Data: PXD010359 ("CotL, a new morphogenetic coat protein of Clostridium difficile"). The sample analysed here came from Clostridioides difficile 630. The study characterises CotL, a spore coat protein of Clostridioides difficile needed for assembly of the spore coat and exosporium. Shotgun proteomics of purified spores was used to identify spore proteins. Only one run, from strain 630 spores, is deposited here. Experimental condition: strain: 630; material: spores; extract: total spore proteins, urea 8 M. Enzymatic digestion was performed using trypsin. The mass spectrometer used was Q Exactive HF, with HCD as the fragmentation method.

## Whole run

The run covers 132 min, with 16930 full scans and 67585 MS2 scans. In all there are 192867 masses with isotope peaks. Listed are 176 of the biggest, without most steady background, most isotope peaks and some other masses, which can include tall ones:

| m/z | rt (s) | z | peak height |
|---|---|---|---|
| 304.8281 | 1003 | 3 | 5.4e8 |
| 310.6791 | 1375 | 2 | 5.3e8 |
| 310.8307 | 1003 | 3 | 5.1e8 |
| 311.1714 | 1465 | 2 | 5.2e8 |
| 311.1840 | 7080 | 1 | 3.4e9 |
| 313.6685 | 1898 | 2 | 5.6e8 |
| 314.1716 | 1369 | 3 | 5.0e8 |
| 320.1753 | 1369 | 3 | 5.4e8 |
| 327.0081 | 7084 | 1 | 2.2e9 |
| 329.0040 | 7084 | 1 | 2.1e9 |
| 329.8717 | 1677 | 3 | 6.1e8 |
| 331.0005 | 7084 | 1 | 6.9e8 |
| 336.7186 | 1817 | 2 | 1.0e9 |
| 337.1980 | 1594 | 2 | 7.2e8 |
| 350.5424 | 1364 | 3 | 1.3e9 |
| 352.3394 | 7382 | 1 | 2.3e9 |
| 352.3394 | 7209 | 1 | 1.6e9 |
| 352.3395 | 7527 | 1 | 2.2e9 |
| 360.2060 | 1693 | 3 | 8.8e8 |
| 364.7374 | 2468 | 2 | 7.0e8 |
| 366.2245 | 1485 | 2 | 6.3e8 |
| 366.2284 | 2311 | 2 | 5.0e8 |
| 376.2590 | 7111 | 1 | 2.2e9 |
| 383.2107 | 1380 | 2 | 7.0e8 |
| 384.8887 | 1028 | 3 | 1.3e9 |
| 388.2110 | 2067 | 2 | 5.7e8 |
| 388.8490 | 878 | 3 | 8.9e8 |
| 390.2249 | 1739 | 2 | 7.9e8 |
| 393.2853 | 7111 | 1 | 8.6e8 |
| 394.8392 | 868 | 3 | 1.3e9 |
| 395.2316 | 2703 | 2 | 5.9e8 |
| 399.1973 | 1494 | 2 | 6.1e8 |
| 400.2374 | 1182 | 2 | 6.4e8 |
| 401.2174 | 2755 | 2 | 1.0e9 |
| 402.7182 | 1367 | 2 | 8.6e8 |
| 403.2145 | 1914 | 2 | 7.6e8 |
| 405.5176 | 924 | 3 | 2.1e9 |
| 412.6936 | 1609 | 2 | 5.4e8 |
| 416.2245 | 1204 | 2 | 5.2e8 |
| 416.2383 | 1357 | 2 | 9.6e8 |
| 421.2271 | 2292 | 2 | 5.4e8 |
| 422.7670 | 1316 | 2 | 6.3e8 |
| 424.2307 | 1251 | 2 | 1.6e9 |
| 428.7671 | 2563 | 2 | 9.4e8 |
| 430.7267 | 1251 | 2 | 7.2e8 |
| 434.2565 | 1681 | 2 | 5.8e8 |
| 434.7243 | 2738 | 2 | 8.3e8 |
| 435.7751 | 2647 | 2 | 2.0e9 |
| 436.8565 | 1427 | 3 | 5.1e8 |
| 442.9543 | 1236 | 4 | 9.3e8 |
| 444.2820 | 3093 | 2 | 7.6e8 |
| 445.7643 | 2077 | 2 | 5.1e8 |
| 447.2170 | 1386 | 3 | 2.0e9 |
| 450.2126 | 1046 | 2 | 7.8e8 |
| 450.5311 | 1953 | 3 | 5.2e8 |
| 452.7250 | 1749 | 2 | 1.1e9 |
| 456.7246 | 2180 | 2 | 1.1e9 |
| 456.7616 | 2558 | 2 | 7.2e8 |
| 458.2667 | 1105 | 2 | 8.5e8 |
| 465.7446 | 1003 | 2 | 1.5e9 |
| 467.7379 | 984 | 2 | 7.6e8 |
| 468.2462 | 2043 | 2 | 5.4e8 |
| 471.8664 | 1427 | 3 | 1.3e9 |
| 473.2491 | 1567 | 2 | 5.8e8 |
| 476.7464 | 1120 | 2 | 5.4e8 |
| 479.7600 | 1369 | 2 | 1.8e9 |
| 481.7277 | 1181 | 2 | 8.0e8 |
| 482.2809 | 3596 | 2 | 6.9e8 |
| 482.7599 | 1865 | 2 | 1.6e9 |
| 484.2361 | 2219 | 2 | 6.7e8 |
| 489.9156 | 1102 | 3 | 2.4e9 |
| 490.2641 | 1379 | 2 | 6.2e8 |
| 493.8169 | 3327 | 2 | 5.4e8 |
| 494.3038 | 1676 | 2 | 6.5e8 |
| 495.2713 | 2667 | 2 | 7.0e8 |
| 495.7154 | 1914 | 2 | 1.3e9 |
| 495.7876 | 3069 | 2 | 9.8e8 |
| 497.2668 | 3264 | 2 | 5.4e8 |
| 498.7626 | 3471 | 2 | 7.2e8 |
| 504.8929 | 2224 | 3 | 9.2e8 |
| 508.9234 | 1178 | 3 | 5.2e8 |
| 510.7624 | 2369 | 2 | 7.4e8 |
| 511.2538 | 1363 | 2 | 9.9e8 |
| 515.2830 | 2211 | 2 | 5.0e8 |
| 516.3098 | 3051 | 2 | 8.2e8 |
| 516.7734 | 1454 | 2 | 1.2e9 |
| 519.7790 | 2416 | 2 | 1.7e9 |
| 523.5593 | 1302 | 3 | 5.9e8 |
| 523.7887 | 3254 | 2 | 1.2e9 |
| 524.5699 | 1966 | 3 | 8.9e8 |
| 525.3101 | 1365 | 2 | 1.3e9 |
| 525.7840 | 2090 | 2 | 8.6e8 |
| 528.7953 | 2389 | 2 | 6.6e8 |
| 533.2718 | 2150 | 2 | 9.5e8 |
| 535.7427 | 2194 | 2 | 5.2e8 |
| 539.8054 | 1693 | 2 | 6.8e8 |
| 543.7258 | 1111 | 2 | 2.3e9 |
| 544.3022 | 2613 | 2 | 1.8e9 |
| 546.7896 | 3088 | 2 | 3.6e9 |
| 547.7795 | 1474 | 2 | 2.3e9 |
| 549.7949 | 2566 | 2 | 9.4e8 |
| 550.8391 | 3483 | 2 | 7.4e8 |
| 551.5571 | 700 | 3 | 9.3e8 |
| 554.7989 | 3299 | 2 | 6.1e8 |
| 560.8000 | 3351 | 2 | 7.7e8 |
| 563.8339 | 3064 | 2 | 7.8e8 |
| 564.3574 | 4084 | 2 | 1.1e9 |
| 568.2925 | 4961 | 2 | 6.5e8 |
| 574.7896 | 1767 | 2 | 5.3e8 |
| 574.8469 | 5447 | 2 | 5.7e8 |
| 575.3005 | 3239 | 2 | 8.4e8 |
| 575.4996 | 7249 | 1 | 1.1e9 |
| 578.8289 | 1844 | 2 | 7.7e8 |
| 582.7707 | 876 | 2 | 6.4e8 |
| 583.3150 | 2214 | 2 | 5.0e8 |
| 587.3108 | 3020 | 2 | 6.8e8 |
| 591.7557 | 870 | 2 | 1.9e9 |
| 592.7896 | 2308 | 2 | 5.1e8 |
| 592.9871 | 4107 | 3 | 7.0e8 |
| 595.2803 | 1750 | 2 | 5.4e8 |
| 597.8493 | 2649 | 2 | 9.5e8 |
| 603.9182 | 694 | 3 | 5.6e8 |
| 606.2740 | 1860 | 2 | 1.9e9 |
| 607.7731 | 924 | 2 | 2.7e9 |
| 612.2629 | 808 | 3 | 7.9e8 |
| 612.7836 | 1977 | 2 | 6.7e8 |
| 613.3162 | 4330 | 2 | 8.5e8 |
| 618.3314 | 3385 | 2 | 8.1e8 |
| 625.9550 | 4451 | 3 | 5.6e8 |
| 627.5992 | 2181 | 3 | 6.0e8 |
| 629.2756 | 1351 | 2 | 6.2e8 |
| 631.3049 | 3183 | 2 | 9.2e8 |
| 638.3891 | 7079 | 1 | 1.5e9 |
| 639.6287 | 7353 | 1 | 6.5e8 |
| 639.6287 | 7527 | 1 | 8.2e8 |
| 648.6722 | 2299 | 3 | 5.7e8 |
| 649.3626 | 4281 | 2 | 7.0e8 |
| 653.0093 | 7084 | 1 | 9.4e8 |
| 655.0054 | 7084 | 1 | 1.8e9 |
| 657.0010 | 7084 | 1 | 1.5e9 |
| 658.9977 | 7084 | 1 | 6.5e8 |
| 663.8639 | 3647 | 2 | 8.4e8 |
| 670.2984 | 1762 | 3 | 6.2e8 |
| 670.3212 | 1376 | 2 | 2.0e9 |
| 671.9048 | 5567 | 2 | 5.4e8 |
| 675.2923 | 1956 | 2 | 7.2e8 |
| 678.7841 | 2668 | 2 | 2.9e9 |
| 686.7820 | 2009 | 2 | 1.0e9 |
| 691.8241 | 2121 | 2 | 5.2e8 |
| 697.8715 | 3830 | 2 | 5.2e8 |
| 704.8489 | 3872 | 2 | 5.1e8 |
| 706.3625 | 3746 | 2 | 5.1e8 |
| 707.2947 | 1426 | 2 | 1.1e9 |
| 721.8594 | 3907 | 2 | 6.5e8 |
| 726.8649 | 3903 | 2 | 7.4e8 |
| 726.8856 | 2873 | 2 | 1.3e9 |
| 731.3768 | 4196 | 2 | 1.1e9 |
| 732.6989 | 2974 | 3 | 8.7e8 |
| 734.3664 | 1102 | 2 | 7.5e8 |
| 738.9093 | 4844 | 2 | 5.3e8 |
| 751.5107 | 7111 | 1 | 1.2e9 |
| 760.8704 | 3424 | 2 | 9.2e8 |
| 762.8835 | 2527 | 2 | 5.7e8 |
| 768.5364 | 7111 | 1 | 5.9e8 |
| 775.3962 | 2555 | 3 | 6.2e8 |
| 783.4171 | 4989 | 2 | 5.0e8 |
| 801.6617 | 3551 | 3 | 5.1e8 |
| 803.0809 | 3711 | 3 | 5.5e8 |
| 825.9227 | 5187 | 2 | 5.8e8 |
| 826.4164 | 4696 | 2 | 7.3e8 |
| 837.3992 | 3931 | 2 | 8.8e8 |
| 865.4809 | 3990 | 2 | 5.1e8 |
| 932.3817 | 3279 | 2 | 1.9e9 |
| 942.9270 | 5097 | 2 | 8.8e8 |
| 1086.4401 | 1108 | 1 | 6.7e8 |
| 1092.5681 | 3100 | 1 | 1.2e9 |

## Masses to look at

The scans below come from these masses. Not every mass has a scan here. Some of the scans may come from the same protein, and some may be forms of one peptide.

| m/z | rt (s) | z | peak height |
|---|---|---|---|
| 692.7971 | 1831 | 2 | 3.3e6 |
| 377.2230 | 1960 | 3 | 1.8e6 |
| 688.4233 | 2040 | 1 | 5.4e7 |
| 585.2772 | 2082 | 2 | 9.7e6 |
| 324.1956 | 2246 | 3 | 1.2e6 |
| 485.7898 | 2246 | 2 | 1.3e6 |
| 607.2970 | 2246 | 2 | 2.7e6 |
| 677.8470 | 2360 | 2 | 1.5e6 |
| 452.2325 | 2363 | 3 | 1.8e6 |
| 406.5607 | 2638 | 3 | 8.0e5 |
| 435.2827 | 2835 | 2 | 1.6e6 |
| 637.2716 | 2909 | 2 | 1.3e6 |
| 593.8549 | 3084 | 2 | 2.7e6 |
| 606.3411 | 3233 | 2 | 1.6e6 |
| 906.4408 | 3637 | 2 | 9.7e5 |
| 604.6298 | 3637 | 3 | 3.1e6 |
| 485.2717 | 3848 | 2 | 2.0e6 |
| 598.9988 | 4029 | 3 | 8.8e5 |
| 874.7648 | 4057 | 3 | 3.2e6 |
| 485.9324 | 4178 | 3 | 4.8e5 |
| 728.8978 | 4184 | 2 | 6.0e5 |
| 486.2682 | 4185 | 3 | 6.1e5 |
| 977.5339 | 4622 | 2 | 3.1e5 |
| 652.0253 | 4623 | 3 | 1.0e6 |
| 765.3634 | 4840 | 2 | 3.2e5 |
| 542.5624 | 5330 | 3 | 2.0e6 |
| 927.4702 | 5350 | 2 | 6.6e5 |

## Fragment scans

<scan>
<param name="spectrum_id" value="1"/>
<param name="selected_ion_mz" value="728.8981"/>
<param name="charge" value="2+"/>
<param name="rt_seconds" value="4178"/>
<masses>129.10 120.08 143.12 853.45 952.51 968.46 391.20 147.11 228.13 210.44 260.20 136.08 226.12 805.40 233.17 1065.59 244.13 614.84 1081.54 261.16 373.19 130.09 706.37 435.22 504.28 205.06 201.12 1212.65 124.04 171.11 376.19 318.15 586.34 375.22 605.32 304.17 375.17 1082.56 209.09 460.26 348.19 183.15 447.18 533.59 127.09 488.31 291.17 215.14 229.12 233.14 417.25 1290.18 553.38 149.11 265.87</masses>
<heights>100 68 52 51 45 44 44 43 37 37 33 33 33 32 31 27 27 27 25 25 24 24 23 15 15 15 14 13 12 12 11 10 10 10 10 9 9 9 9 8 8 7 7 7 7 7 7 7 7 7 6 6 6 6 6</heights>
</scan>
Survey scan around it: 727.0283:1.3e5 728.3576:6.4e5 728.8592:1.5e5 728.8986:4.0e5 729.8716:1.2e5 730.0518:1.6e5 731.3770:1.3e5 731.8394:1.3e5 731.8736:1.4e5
Ion assignments: 147.11 y1 +K, 291.17 y3 +SG, 348.19 y4 +G, 435.22 y5 +S, 605.32 y7 +GL, 706.37 y8 +T, 853.45 y9 +F, 952.51 y10 +V, 1065.59 y11 +I, 1212.65 y12 +F, 244.13 b2 +DK, 391.20 b3 +F, 504.28 b4 +I, 129.10 y1-18, 130.09 y1-17, 226.12 b2-18, 373.19 b3-18, 143.12 internal GL-28, 171.11 internal GL, 201.12 internal LS, 233.17 internal FI-28, 261.16 internal FI, 120.08 immonium F
Candidate: DKFIVFTGLSGSGK isolated at M+1
Match probability: 0.99
Other contenders: n/a
Source protein: UvrABC system protein A (uvrA, Q180Q9)

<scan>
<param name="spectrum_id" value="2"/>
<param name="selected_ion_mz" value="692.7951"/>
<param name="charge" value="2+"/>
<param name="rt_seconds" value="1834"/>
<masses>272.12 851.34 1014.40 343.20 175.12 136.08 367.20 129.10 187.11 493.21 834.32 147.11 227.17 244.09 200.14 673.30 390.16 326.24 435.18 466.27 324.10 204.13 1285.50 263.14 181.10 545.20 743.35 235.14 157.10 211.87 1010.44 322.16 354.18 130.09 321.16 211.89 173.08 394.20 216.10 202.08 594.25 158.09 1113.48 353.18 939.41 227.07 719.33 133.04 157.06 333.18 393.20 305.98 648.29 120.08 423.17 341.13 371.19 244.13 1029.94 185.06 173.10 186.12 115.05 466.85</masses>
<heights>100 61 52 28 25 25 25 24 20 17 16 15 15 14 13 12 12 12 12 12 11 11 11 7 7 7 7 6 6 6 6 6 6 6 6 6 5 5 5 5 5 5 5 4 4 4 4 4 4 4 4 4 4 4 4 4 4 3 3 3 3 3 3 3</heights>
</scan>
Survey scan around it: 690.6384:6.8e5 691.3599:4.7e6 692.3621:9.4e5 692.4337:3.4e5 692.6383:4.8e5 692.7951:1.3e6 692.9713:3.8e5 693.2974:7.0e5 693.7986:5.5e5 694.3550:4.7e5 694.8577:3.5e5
Ion assignments: 147.11 y1 +K, 333.18 y3 +GE, 493.21 y4 +C[Carbamidomethyl], 594.25 y5 +T, 851.34 y7 +C[Carbamidomethyl]P, 1014.40 y8 +Y, 1113.48 y9 +V, 1285.50 y11 +GD, 157.10 b2 +VG, 272.12 b3 +D, 371.19 b4 +V, 130.09 y1-17, 673.30 y6-18, 834.32 y7-17, 353.18 b4-18, 129.10 a2, 244.13 a3, 343.20 a4, 235.14 internal VY-28, 263.14 internal VY, 324.10 internal YC[Carbamidomethyl], 423.17 internal VYC[Carbamidomethyl], 545.20 internal PTC[Carbamidomethyl]GE, 133.04 immonium C(cam), 136.08 immonium Y
Candidate: VGDVYC[Carbamidomethyl]PTC[Carbamidomethyl]GEK
Match probability: 0.98
Other contenders: n/a
Source protein: UvrABC system protein A (uvrA, Q180Q9)

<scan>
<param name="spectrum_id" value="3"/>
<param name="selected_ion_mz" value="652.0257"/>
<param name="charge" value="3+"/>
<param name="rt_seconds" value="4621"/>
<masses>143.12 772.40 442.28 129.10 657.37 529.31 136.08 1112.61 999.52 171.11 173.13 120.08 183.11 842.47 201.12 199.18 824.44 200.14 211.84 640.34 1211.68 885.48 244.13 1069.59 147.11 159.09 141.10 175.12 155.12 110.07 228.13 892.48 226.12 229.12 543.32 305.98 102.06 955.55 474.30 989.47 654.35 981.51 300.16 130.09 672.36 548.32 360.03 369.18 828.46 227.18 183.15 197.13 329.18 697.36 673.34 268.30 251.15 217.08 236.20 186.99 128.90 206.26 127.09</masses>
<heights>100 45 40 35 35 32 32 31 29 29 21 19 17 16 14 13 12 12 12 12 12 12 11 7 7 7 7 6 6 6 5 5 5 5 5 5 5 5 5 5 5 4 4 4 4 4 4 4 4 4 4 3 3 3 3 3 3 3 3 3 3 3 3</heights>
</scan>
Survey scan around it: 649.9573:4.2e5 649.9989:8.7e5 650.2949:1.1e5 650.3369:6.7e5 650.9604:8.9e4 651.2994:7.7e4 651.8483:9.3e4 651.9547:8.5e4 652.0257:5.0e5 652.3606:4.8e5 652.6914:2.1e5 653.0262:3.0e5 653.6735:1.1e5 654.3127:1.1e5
Ion assignments: 175.12 y1 +R, 442.28 y4 +PIG, 529.31 y5 +S, 657.37 y6 +Q, 772.40 y7 +D, 885.48 y8 +I, 999.52 y9 +N, 1112.61 y10 +I, 1211.68 y11 +V, 892.48 y16^2, 171.11 b2 +GI, 300.16 b3 +E, 842.47 b8, 955.55 b9 +I, 1069.59 b10 +N, 640.34 y6-17, 981.51 y9-18, 369.18 b4-18, 143.12 a2, 173.13 internal SI-28, 183.11 internal SI-18, 200.14 internal IN-28, 201.12 internal SI, 217.08 internal ES, 228.13 internal IN, 229.12 internal ID, 244.13 internal DK, 102.06 immonium E
Candidate: GIESIDKVINIDQSPIGR
Match probability: 0.99
Other contenders: n/a
Source protein: UvrABC system protein A (uvrA, Q180Q9)

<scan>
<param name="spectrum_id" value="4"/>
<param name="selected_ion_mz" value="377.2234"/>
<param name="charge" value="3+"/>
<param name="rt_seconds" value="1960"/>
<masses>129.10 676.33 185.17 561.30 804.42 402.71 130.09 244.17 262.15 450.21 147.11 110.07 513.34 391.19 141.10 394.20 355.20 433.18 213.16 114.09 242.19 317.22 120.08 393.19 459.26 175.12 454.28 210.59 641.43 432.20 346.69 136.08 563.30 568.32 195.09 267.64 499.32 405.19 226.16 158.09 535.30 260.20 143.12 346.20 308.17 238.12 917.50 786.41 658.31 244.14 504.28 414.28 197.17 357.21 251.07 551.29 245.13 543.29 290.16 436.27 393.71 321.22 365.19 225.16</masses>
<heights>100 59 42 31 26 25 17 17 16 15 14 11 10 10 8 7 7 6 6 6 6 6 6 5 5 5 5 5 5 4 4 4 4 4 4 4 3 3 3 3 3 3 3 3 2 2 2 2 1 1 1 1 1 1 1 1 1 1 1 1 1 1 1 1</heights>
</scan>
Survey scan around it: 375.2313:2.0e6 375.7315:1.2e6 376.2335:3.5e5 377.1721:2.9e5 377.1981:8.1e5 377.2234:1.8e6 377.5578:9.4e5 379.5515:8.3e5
Ion assignments: 175.12 y1 +R, 262.15 y2 +S, 391.19 y3 +E, 504.28 y4 +I, 561.30 y5 +G, 676.33 y6 +D, 804.42 y7 +K, 402.71 y7^2, 917.50 y8 +I, 459.26 y8^2, 213.16 b2 +IV, 158.09 y1-17, 245.13 y2-17, 543.29 y5-18, 658.31 y6-18, 786.41 y7-18, 393.71 y7-18^2, 394.20 y7-17^2, 185.17 a2, 242.19 internal IK, 357.21 internal IKD
Candidate: IVIKDGIESR
Match probability: 0.99
Other contenders: n/a
Source protein: UvrABC system protein A (uvrA, Q180Q9)

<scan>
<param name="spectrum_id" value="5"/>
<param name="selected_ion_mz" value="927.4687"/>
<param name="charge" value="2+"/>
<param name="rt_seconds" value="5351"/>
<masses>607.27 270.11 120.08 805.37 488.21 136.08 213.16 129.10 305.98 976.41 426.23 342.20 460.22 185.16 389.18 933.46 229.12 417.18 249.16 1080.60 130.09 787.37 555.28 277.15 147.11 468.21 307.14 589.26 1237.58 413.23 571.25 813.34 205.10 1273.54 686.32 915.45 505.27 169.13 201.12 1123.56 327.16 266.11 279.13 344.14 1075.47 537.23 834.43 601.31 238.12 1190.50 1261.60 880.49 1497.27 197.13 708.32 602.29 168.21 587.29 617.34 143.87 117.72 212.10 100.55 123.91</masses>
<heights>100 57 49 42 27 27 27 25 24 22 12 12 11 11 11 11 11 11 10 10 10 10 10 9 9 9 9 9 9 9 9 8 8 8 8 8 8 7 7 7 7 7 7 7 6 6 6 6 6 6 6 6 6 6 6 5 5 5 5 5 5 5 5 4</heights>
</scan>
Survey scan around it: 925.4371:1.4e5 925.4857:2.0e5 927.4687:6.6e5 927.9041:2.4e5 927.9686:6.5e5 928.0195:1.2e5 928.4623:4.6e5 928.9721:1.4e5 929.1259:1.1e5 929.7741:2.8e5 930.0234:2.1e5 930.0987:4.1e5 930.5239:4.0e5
Ion assignments: no assignments
Candidate: no peptide assigned

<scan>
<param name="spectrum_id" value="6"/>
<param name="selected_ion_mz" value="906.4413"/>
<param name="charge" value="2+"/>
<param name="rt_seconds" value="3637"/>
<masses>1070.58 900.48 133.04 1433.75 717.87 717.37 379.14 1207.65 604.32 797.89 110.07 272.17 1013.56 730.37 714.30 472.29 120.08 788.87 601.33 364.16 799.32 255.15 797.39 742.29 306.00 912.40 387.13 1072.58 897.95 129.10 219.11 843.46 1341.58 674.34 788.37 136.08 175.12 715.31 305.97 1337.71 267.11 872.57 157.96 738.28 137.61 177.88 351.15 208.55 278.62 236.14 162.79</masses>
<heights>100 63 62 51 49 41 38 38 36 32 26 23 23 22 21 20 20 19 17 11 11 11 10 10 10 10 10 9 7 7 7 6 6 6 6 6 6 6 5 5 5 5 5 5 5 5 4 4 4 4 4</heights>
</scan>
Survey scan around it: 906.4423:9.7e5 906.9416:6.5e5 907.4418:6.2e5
Ion assignments: 175.12 y1 +R, 272.17 y2 +P, 472.29 y4 +LS, 601.33 y5 +E, 730.37 y6 +E, 843.46 y7 +I, 900.48 y8 +G, 1013.56 y9 +I, 1070.58 y10 +G, 1207.65 y11 +H, 604.32 y11^2, 1433.75 y13 +PE, 717.37 y13^2, 797.39 y14^2 +C[Carbamidomethyl], 219.11 b2 +FA, 379.14 b3 +C[Carbamidomethyl], 742.29 b6 +PEH, 799.32 b7 +G, 912.40 b8 +I, 255.15 y2-17, 788.37 y14-18^2, 788.87 y14-17^2, 351.15 a3, 714.30 a6, 267.11 internal EH, 364.16 internal PEH, 387.13 internal C[Carbamidomethyl]PE, 110.07 immonium H, 120.08 immonium F, 133.04 immonium C(cam), 717.87 y13^2 iso1
Candidate: FAC[Carbamidomethyl]PEHGIGIEELSPR
Match probability: 0.99
Other contenders: n/a
Source protein: UvrABC system protein A (uvrA, Q180Q9)

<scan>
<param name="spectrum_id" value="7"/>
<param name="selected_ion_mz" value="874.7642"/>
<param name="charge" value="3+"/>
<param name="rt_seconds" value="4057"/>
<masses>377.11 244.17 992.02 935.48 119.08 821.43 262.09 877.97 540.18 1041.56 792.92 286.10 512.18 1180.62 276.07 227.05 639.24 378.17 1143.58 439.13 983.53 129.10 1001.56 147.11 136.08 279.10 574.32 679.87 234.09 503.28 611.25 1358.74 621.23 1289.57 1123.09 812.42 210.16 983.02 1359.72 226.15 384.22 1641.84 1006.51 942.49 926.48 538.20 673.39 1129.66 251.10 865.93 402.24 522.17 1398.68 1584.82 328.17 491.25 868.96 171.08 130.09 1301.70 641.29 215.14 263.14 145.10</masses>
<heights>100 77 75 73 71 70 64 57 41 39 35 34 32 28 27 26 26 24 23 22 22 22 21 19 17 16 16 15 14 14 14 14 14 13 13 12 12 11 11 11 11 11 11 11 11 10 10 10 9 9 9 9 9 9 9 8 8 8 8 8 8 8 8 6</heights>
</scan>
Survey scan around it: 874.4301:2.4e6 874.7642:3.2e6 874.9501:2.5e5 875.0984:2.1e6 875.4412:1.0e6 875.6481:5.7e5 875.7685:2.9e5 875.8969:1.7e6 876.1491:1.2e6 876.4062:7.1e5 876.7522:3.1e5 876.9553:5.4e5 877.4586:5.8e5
Ion assignments: 147.11 y1 +K, 244.17 y2 +P, 402.24 y4 +GT, 503.28 y5 +T, 574.32 y6 +A, 673.39 y7 +V, 1001.56 y11, 1129.66 y12 +K, 1301.70 y14 +GD, 1358.74 y15 +G, 679.87 y15^2, 1584.82 y17 +PE, 792.92 y17^2, 1641.84 y18 +G, 821.43 y18^2, 877.97 y19^2 +L, 935.48 y20^2 +D, 992.02 y21^2 +I, 1041.56 y22^2 +V, 1123.09 y23^2 +Y, 262.09 b2 +TC[Carbamidomethyl], 377.11 b3 +D, 540.18 b4 +Y, 639.24 b5 +V, 129.10 y1-18, 130.09 y1-17, 226.15 y2-18, 384.22 y4-18, 812.42 y18-18^2, 868.96 y19-18^2, 926.48 y20-18^2, 983.02 y21-18^2, 522.17 b4-18, 621.23 b5-18, 234.09 a2, 512.18 a4, 611.25 a5, 215.14 internal TI, 251.10 internal DY-28, 263.14 internal YV, 276.07 internal C[Carbamidomethyl]D, 279.10 internal DY, 378.17 internal DYV, 439.13 internal C[Carbamidomethyl]DY, 491.25 internal DYVI, 538.20 internal C[Carbamidomethyl]DYV, 136.08 immonium Y
Candidate: TC[Carbamidomethyl]DYVIDLGPEGGDKGGTIVATGTPK isolated at M+1
Match probability: 0.99
Other contenders: n/a
Source protein: UvrABC system protein A (uvrA, Q180Q9)

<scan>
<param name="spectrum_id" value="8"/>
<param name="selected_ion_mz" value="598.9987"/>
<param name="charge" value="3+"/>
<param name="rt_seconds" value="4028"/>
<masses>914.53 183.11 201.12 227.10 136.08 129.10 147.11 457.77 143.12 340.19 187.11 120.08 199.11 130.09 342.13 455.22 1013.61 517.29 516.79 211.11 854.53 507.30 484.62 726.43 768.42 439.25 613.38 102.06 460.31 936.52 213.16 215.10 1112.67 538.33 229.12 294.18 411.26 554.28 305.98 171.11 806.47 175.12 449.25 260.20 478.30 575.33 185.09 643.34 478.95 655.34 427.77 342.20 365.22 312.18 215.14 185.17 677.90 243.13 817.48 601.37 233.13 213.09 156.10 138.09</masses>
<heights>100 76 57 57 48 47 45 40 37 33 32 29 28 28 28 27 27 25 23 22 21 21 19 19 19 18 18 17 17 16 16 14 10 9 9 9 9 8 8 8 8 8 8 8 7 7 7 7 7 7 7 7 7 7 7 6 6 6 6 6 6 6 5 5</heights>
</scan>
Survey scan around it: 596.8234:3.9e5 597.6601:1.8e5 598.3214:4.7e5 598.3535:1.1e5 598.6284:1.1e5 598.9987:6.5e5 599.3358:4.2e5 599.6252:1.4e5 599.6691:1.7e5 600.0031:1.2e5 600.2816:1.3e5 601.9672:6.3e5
Ion assignments: 147.11 y1 +K, 260.20 y2 +I, 460.31 y4 +LS, 575.33 y5 +D, 817.48 y7 +NK, 914.53 y8 +P, 457.77 y8^2, 1013.61 y9 +V, 507.30 y9^2, 1112.67 y10 +V, 613.38 y11^2 +L, 677.90 y12^2 +E, 726.43 y13^2 +P, 484.62 y13^3, 229.12 b2 +EV, 129.10 y1-18, 130.09 y1-17, 449.25 y8-17^2, 211.11 b2-18, 102.06 a1, 201.12 a2, 340.19 internal PEL, 342.13 internal DPE, 342.20 internal ELV, 439.25 internal PELV, 455.22 internal DPEL, 538.33 internal PELVV
Candidate: EVDPELVVPNKDLSIK
Match probability: 0.99
Other contenders: n/a
Source protein: UvrABC system protein A (uvrA, Q180Q9)

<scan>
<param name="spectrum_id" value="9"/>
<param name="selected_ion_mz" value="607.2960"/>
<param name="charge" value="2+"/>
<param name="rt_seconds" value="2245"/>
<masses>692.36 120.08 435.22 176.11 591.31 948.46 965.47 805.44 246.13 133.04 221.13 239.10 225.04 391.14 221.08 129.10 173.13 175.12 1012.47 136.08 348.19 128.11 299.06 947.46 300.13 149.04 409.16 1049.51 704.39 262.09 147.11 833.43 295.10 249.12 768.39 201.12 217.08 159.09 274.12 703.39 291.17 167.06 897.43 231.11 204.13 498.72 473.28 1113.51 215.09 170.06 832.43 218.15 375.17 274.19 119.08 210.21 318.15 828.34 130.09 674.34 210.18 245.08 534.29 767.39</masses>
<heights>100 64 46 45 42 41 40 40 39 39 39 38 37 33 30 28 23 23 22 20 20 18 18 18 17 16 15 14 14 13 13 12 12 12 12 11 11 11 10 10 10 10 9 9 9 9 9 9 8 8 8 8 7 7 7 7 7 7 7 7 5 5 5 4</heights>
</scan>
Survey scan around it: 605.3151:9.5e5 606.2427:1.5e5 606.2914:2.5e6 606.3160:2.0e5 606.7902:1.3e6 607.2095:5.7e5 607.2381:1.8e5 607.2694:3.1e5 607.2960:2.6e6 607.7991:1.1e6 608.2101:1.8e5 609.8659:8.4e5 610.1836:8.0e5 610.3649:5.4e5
Ion assignments: 147.11 y1 +K, 204.13 y2 +G, 291.17 y3 +S, 348.19 y4 +G, 435.22 y5 +S, 534.29 y6 +V, 591.31 y7 +G, 692.36 y8 +T, 805.44 y9 +I, 965.47 y10 +C[Carbamidomethyl], 249.12 b2 +FT, 409.16 b3 +C[Carbamidomethyl], 129.10 y1-18, 130.09 y1-17, 674.34 y8-18, 947.46 y10-18, 231.11 b2-18, 391.14 b3-18, 221.13 a2, 246.13 internal C[Carbamidomethyl]I-28, 262.09 internal TC[Carbamidomethyl], 274.12 internal C[Carbamidomethyl]I, 375.17 internal TC[Carbamidomethyl]I, 120.08 immonium F, 133.04 immonium C(cam)
Candidate: FTC[Carbamidomethyl]ITGVSGSGK
Match probability: 0.99
Other contenders: n/a
Source protein: UvrABC system protein A (uvrA, Q180Q9)

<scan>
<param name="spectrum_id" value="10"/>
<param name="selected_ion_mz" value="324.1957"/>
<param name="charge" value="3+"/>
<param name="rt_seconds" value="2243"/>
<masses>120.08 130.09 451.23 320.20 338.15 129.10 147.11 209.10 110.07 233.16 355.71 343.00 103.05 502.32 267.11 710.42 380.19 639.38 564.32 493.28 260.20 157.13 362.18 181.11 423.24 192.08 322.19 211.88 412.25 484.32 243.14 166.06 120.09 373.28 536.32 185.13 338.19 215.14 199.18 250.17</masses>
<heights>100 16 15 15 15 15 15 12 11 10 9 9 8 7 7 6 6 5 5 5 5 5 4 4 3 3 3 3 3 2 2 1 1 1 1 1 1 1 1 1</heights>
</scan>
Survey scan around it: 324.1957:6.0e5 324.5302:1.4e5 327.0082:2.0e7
Ion assignments: 147.11 y1 +K, 260.20 y2 +I, 373.28 y3 +I, 502.32 y4 +E, 639.38 y5 +H, 320.20 y5^2, 710.42 y6 +A, 355.71 y6^2, 412.25 y7^2 +I, 129.10 y1-18, 130.09 y1-17, 484.32 y4-18, 233.16 a2, 157.13 internal IA-28, 181.11 internal AH-28, 185.13 internal IA, 209.10 internal AH, 215.14 internal EI-28, 243.14 internal EI, 267.11 internal HE, 322.19 internal IAH, 338.15 internal AHE, 362.18 internal HEI-18, 380.19 internal HEI, 451.23 internal IAHE, 493.28 internal HEII, 110.07 immonium H, 120.08 immonium F
Candidate: FIAHEIIK
Match probability: 0.99
Other contenders: n/a
Source protein: UvrABC system protein A (uvrA, Q180Q9)

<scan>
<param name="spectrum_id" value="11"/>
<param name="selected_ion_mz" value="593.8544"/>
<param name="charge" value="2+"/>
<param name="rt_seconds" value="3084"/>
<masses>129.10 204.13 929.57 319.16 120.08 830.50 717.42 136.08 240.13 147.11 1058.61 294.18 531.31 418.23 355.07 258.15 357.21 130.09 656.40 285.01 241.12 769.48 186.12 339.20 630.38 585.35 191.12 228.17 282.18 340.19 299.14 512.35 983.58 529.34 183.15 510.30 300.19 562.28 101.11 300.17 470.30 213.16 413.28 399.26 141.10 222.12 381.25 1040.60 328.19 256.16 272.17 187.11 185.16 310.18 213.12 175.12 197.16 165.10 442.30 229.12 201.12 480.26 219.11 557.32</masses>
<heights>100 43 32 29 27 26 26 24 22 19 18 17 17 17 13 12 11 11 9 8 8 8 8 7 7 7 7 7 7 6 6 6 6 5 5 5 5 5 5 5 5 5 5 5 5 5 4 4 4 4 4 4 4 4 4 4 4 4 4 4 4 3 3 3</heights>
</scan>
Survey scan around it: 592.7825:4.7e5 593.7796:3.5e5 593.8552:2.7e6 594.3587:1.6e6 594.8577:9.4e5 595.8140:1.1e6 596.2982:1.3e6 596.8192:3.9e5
Ion assignments: 147.11 y1 +K, 204.13 y2 +G, 319.16 y3 +D, 418.23 y4 +V, 531.31 y5 +L, 630.38 y6 +V, 717.42 y7 +S, 830.50 y8 +L, 929.57 y9 +V, 1058.61 y10 +E, 258.15 b2 +KE, 357.21 b3 +V, 470.30 b4 +L, 557.32 b5 +S, 656.40 b6 +V, 769.48 b7 +L, 983.58 b9 +VD, 1040.60 b10 +G, 129.10 y1-18, 130.09 y1-17, 186.12 y2-18, 187.11 y2-17, 240.13 b2-18, 241.12 b2-17, 339.20 b3-18, 340.19 b3-17, 101.11 a1, 442.30 a4, 529.34 a5, 585.35 precursor-17^2, 185.16 internal VL-28, 201.12 internal LS, 213.16 internal VL, 229.12 internal EV, 282.18 internal VLS-18, 300.19 internal VLS, 328.19 internal LVD, 399.26 internal VLSV, 413.28 internal LSVL
Candidate: KEVLSVLVDGK
Match probability: 0.99
Other contenders: n/a
Source protein: UvrABC system protein A (uvrA, Q180Q9)

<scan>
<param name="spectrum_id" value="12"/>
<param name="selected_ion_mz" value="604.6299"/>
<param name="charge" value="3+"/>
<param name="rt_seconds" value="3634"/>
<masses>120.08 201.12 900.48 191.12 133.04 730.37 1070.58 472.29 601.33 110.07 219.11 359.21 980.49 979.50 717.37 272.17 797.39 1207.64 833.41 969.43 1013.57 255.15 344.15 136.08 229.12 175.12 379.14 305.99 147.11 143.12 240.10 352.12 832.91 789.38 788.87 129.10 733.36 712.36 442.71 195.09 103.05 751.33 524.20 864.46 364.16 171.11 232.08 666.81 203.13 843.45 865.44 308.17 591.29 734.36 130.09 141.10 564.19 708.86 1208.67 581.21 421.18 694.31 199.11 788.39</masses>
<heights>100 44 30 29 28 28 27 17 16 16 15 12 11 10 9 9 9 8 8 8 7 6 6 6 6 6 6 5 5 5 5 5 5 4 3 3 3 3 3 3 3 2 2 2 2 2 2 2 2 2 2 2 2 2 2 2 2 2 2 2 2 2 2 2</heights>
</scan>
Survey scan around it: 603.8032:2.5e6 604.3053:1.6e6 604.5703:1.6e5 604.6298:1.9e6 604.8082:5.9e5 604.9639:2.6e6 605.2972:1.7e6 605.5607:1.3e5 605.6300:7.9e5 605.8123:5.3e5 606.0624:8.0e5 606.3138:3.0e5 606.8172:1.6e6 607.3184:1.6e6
Same neutral mass as scan 6, at another charge and at about the same time. Shared peaks include that scan's y6, y7, y8, y9, y10, y11, y13^2 and y14^2.
Ion assignments: 175.12 y1 +R, 272.17 y2 +P, 359.21 y3 +S, 472.29 y4 +L, 601.33 y5 +E, 730.37 y6 +E, 843.45 y7 +I, 900.48 y8 +G, 1013.57 y9 +I, 1070.58 y10 +G, 1207.64 y11 +H, 717.37 y13^2 +PE, 797.39 y14^2 +C[Carbamidomethyl], 832.91 y15^2 +A, 219.11 b2 +FA, 379.14 b3 +C[Carbamidomethyl], 969.43 b9, 255.15 y2-17, 712.36 y6-18, 708.86 y13-17^2, 788.39 y14-18^2, 788.87 y14-17^2, 191.12 a2, 143.12 internal GI-28, 171.11 internal GI, 195.09 internal HG, 201.12 internal LS, 232.08 internal AC[Carbamidomethyl], 308.17 internal HGI, 364.16 internal PEH, 421.18 internal PEHG, 524.20 internal C[Carbamidomethyl]PEH, 591.29 internal PEHGIG, 110.07 immonium H, 120.08 immonium F, 133.04 immonium C(cam), 789.38 y14-17^2 iso1, 833.41 y15^2 iso1
Candidate: FAC[Carbamidomethyl]PEHGIGIEELSPR
Match probability: 0.99
Other contenders: n/a
Source protein: UvrABC system protein A (uvrA, Q180Q9)

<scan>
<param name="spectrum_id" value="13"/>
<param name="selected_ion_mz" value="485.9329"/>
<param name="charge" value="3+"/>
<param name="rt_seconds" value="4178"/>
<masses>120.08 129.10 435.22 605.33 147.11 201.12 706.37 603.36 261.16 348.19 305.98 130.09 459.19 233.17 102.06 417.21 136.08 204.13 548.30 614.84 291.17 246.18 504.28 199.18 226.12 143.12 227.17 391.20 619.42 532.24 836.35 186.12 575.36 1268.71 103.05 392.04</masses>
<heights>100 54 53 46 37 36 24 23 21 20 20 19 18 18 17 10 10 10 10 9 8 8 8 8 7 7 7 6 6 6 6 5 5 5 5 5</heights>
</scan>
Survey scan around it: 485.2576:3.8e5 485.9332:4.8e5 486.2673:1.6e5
Ion assignments: 147.11 y1 +K, 204.13 y2 +G, 291.17 y3 +S, 348.19 y4 +G, 435.22 y5 +S, 548.30 y6 +L, 605.33 y7 +G, 706.37 y8 +T, 391.20 b3 +DKF, 504.28 b4 +I, 603.36 b5 +V, 129.10 y1-18, 130.09 y1-17, 186.12 y2-18, 417.21 y5-18, 226.12 b2-18, 201.12 internal LS, 233.17 internal FI-28, 261.16 internal FI, 120.08 immonium F
Candidate: DKFIVFTGLSGSGK
Match probability: 0.99
Other contenders: n/a
Source protein: UvrABC system protein A (uvrA, Q180Q9)

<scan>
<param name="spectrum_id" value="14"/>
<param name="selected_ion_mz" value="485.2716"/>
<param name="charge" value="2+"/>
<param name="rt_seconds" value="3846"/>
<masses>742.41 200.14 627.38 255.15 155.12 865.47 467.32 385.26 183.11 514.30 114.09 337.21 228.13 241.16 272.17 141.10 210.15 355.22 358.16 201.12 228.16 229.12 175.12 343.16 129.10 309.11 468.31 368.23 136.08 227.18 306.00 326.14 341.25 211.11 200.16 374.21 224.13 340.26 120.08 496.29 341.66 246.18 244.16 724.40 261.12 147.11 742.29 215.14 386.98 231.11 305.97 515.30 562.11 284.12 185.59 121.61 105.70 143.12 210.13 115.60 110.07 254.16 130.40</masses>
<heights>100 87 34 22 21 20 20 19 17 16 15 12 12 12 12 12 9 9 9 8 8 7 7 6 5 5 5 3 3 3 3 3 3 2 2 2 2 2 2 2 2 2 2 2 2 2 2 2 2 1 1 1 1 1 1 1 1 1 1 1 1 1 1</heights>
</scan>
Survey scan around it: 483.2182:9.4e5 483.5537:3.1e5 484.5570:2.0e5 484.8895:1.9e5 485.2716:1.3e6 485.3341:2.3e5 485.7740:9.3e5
Ion assignments: 175.12 y1 +R, 272.17 y2 +P, 385.26 y3 +L, 514.30 y4 +E, 627.38 y5 +L, 742.41 y6 +D, 228.13 b2 +NI, 343.16 b3 +D, 255.15 y2-17, 368.23 y3-17, 496.29 y4-18, 724.40 y6-18, 210.13 b2-18, 211.11 b2-17, 326.14 b3-17, 200.14 a2, 201.12 internal ID-28, 229.12 internal ID, 358.16 internal DLE
Candidate: NIDLELPR
Match probability: 0.99
Other contenders: n/a
Source protein: UvrABC system protein A (uvrA, Q180Q9)

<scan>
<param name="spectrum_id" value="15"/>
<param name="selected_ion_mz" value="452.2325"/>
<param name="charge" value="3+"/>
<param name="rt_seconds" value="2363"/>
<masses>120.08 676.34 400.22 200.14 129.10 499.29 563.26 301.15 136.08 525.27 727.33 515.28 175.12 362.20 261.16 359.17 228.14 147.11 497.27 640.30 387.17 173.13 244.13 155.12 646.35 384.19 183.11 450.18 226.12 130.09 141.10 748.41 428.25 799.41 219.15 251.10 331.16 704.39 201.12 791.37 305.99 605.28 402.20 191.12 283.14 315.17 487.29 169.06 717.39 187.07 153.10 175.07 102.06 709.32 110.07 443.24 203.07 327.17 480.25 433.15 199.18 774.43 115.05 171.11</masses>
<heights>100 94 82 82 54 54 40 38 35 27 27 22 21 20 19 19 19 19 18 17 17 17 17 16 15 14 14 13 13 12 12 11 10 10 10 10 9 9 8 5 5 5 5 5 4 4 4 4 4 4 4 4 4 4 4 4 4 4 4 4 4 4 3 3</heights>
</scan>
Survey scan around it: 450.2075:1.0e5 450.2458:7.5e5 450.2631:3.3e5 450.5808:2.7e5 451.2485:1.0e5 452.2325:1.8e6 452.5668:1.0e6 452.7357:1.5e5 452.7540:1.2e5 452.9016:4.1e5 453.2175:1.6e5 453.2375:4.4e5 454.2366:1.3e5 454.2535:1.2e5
Ion assignments: 147.11 y1 +K, 261.16 y2 +N, 362.20 y3 +T, 525.27 y4 +Y, 640.30 y5 +D, 727.33 y6 +S, 244.13 b2 +KD, 315.17 b3 +A, 428.25 b4 +I, 515.28 b5 +S, 129.10 y1-18, 130.09 y1-17, 709.32 y6-18, 226.12 b2-18, 497.27 b5-18, 487.29 a5, 136.08 immonium Y
Candidate: KDAISLSDYTNK
Match probability: 0.99
Other contenders: n/a
Source protein: 4Fe-4S ferredoxin, iron-sulfur binding domain protein, delta subunit (CD630_24291, Q182B4)

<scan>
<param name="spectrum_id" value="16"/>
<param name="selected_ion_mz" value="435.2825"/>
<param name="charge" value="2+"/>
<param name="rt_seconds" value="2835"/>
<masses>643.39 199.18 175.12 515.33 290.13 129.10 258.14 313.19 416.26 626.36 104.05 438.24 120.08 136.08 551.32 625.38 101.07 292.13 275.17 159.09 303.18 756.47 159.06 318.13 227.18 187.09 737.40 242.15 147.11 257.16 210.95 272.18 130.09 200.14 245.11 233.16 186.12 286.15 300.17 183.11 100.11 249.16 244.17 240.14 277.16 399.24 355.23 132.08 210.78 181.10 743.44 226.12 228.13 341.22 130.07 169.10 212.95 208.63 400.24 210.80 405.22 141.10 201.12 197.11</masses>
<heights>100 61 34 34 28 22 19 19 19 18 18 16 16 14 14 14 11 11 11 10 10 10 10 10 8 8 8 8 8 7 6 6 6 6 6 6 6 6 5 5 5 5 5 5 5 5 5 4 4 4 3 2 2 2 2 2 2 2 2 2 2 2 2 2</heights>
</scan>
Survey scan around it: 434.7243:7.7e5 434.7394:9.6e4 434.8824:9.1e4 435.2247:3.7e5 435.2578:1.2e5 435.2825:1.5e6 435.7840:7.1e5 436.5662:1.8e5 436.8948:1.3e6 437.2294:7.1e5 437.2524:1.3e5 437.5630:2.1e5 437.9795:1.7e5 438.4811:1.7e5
Ion assignments: 175.12 y1 +R, 303.18 y2 +Q, 416.26 y3 +L, 515.33 y4 +V, 643.39 y5 +Q, 756.47 y6 +I, 227.18 b2 +LI, 355.23 b3 +Q, 286.15 y2-17, 399.24 y3-17, 626.36 y5-17, 199.18 a2, 200.14 internal QV-28, 228.13 internal QV, 242.15 internal IQ, 341.22 internal IQV, 101.07 immonium Q
Candidate: LIQVLQR
Match probability: 0.99
Other contenders: n/a
Source protein: UvrABC system protein A (uvrA, Q180Q9)

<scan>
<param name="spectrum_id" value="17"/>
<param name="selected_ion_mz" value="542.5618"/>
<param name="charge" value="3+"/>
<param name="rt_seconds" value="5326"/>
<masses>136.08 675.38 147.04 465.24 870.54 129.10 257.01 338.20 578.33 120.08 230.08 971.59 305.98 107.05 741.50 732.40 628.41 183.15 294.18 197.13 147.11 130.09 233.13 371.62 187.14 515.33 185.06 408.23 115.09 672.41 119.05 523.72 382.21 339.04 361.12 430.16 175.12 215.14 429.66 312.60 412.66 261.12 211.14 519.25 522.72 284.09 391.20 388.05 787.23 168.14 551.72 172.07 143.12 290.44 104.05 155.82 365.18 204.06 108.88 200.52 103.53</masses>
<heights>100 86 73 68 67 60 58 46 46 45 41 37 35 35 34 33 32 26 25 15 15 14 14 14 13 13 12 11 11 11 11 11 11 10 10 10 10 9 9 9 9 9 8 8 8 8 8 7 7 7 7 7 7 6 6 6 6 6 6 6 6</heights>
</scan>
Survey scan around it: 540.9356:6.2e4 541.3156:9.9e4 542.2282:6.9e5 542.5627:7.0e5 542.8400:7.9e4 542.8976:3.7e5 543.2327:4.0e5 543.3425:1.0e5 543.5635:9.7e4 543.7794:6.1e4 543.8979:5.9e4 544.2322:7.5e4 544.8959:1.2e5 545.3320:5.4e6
Ion assignments: no assignments
Candidate: unknown

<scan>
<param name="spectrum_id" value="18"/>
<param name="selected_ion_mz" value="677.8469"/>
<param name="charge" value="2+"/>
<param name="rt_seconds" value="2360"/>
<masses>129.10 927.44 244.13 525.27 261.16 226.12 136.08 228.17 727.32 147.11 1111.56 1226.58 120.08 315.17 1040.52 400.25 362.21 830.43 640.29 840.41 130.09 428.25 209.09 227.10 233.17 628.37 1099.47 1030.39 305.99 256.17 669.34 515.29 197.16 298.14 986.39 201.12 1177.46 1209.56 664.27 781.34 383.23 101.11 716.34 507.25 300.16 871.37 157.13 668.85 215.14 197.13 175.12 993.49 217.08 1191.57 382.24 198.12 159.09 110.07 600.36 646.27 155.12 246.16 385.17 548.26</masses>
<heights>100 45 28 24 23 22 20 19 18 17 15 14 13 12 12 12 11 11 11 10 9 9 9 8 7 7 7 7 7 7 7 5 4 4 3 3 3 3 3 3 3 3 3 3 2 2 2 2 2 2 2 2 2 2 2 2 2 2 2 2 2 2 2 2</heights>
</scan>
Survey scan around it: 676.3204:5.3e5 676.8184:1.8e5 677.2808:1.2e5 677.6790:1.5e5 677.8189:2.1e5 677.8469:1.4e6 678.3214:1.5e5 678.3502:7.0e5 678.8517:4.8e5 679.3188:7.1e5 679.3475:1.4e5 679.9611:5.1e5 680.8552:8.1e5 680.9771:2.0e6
Same neutral mass as scan 15, at another charge and at about the same time. Recurring here: scan 15's b4, b5, y1, y2, y3, y4, y5 and y6.
Ion assignments: 147.11 y1 +K, 261.16 y2 +N, 362.21 y3 +T, 525.27 y4 +Y, 640.29 y5 +D, 727.32 y6 +S, 840.41 y7 +L, 927.44 y8 +S, 1040.52 y9 +I, 1111.56 y10 +A, 1226.58 y11 +D, 244.13 b2 +KD, 315.17 b3 +A, 428.25 b4 +I, 515.29 b5 +S, 628.37 b6 +L, 830.43 b8 +SD, 993.49 b9 +Y, 129.10 y1-18, 130.09 y1-17, 507.25 y4-18, 1209.56 y11-17, 226.12 b2-18, 227.10 b2-17, 298.14 b3-17, 1191.57 b11-17, 101.11 a1, 400.25 a4, 668.85 precursor-18^2, 669.34 precursor-17^2, 201.12 internal IS, 300.16 internal DAI, 136.08 immonium Y
Candidate: KDAISLSDYTNK
Match probability: 0.99
Other contenders: n/a
Source protein: 4Fe-4S ferredoxin, iron-sulfur binding domain protein, delta subunit (CD630_24291, Q182B4)

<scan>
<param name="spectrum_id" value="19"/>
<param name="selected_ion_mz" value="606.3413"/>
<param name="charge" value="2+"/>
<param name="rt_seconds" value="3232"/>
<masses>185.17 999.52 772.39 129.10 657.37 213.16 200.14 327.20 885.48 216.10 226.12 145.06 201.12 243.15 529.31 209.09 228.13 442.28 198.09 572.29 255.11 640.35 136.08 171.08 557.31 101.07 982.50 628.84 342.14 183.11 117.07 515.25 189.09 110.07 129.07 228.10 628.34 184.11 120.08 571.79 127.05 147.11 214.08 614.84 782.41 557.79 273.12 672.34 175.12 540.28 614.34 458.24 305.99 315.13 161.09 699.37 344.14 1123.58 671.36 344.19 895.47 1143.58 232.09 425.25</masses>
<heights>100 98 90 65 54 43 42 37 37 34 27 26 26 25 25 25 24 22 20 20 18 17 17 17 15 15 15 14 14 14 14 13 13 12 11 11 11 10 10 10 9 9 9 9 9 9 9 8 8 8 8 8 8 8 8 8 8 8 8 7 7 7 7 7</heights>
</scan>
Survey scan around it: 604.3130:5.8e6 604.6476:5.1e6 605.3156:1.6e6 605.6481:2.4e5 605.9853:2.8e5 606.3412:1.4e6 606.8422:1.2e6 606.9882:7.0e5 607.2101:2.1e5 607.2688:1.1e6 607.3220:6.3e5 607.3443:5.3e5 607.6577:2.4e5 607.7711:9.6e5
Relative to scan 3, this peptide measures about 742.39 Da lighter. The peaks in common include scan 3's y1, y4, y5, y6, y7, y8 and y9. Shifted by that mass: scan 3's b9 to 213.16 (b2 here), b10 to 327.20 (b3 here).
Ion assignments: 175.12 y1 +R, 442.28 y4 +PIG, 529.31 y5 +S, 657.37 y6 +Q, 772.39 y7 +D, 885.48 y8 +I, 999.52 y9 +N, 213.16 b2 +VI, 327.20 b3 +N, 425.25 y4-17, 640.35 y6-17, 982.50 y9-17, 185.17 a2, 198.09 internal QS-18, 200.14 internal IN-28, 216.10 internal QS, 228.13 internal IN, 101.07 immonium Q
Candidate: VINIDQSPIGR
Match probability: 0.99
Other contenders: n/a
Source protein: UvrABC system protein A (uvrA, Q180Q9)

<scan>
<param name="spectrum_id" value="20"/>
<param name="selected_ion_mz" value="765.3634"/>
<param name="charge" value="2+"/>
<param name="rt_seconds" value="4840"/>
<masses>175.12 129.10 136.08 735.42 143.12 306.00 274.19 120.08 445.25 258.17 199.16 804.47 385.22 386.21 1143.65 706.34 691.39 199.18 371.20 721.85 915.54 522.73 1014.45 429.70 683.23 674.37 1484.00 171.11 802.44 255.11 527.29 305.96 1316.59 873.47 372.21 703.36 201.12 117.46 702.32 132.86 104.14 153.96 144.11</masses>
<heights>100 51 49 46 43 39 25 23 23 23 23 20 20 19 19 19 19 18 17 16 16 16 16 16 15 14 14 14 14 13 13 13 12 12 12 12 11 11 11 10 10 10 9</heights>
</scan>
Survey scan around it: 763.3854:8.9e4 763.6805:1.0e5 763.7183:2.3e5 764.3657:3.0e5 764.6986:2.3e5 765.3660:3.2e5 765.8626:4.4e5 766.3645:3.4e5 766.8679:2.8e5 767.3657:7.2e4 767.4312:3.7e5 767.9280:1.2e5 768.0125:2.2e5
Ion assignments: no assignments
Candidate: unknown

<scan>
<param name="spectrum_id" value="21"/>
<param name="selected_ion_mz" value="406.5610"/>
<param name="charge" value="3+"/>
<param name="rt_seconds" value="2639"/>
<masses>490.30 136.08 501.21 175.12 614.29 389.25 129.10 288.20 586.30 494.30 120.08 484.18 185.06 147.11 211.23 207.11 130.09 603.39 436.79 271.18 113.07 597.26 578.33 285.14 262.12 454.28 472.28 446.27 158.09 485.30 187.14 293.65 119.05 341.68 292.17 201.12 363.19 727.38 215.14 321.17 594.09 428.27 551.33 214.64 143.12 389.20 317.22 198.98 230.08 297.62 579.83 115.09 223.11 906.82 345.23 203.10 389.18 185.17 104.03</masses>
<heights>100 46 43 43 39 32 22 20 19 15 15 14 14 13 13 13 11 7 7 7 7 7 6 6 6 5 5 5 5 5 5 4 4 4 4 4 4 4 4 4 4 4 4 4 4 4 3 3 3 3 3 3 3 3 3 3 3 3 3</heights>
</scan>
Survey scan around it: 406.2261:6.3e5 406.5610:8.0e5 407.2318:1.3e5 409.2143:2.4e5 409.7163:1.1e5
Ion assignments: 175.12 y1 +R, 288.20 y2 +L, 389.25 y3 +T, 490.30 y4 +T, 603.39 y5 +I, 436.79 y7^2 +RL, 494.30 y8^2 +D, 551.33 y9^2 +N, 230.08 b2 +DN, 501.21 b4 +DR, 614.29 b5 +L, 727.38 b6 +I, 158.09 y1-17, 271.18 y2-17, 472.28 y4-18, 485.30 y8-18^2, 484.18 b4-17, 597.26 b5-17, 586.30 a5, 187.14 internal IT-28, 203.10 internal TT, 215.14 internal IT
Candidate: DNDRLITTLR isolated at M+1
Match probability: 0.99
Other contenders: n/a
Source protein: UvrABC system protein A (uvrA, Q180Q9)

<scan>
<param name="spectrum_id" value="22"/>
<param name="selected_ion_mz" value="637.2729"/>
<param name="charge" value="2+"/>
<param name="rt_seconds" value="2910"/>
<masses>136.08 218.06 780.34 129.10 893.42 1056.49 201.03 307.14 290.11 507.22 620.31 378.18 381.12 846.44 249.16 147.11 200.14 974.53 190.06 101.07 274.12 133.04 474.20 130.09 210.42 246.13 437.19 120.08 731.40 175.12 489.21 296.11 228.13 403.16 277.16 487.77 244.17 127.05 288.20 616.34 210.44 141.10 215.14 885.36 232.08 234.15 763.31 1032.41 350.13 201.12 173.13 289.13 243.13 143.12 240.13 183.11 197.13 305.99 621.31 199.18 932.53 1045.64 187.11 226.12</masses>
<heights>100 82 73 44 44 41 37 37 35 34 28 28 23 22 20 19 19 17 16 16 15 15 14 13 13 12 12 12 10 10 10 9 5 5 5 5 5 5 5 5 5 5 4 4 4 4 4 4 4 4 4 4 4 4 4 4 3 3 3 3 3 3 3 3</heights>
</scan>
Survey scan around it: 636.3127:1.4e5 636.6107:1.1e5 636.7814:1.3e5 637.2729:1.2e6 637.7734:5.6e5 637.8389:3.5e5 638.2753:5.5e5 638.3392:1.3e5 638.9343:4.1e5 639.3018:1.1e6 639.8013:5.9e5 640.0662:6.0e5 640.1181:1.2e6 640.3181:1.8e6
Ion assignments: 147.11 y1 +K, 307.14 y2 +C[Carbamidomethyl], 378.18 y3 +A, 507.22 y4 +E, 620.31 y5 +I, 780.34 y6 +C[Carbamidomethyl], 893.42 y7 +L, 1056.49 y8 +Y, 218.06 b2 +GC[Carbamidomethyl], 381.12 b3 +Y, 129.10 y1-18, 130.09 y1-17, 289.13 y2-18, 489.21 y4-18, 763.31 y6-17, 190.06 a2, 215.14 internal IE-28, 232.08 internal AC[Carbamidomethyl], 243.13 internal IE, 246.13 internal LC[Carbamidomethyl]-28, 249.16 internal YL-28, 274.12 internal LC[Carbamidomethyl], 277.16 internal YL, 403.16 internal C[Carbamidomethyl]IE, 437.19 internal C[Carbamidomethyl]YL, 474.20 internal C[Carbamidomethyl]IEA, 133.04 immonium C(cam), 136.08 immonium Y
Candidate: GC[Carbamidomethyl]YLC[Carbamidomethyl]IEAC[Carbamidomethyl]K
Match probability: 0.99
Other contenders: n/a
Source protein: 4Fe-4S ferredoxin, iron-sulfur binding domain protein, delta subunit (CD630_24291, Q182B4)

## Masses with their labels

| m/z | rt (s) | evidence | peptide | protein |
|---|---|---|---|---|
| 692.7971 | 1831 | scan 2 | VGDVYC[Carbamidomethyl]PTC[Carbamidomethyl]GEK | uvrA |
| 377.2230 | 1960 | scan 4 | IVIKDGIESR | uvrA |
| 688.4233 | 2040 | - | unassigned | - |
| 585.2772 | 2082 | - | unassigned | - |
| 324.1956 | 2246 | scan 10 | FIAHEIIK | uvrA |
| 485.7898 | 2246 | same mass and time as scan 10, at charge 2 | FIAHEIIK | uvrA |
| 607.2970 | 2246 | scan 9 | FTC[Carbamidomethyl]ITGVSGSGK | uvrA |
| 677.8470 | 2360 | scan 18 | KDAISLSDYTNK | 4Fe-4S ferredoxin, iron-sulfur binding domain protein, delta subunit (Q182B4) |
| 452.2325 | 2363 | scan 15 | KDAISLSDYTNK | 4Fe-4S ferredoxin, iron-sulfur binding domain protein, delta subunit (Q182B4) |
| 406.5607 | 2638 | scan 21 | DNDRLITTLR isolated at M+1 | uvrA |
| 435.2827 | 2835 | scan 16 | LIQVLQR | uvrA |
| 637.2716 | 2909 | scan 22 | GC[Carbamidomethyl]YLC[Carbamidomethyl]IEAC[Carbamidomethyl]K | 4Fe-4S ferredoxin, iron-sulfur binding domain protein, delta subunit (Q182B4) |
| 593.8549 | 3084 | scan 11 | KEVLSVLVDGK | uvrA |
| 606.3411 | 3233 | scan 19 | VINIDQSPIGR | uvrA |
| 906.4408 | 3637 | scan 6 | FAC[Carbamidomethyl]PEHGIGIEELSPR | uvrA |
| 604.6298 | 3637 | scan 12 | FAC[Carbamidomethyl]PEHGIGIEELSPR | uvrA |
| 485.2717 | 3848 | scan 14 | NIDLELPR | uvrA |
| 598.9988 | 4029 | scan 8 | EVDPELVVPNKDLSIK | uvrA |
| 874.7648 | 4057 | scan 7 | TC[Carbamidomethyl]DYVIDLGPEGGDKGGTIVATGTPK isolated at M+1 | uvrA |
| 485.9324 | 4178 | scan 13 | DKFIVFTGLSGSGK | uvrA |
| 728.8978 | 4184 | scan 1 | DKFIVFTGLSGSGK isolated at M+1 | uvrA |
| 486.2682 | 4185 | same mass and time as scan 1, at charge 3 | DKFIVFTGLSGSGK isolated at M+1 | uvrA |
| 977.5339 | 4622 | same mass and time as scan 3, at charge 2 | GIESIDKVINIDQSPIGR | uvrA |
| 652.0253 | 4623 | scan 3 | GIESIDKVINIDQSPIGR | uvrA |
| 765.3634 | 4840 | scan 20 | unassigned | - |
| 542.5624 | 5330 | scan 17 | unassigned | - |
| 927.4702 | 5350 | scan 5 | unassigned | - |

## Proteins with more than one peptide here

- Scans 1, 2, 3, 4, 6, 7, 8, 9, 10, 11, 12, 13, 14, 16, 19 and 21: 14 peptides of UvrABC system protein A (uvrA, Q180Q9). These scans cover residues 17-38, 116-127, 208-217, 249-264, 286-301, 418-428, 456-463, 525-534, 636-647, 678-695, 871-877 and 897-922 of its 941 residues.
- Scans 15, 18 and 22: 2 peptides of 4Fe-4S ferredoxin, iron-sulfur binding domain protein, delta subunit (CD630_24291, Q182B4). These scans cover residues 13-34 of its 65 residues.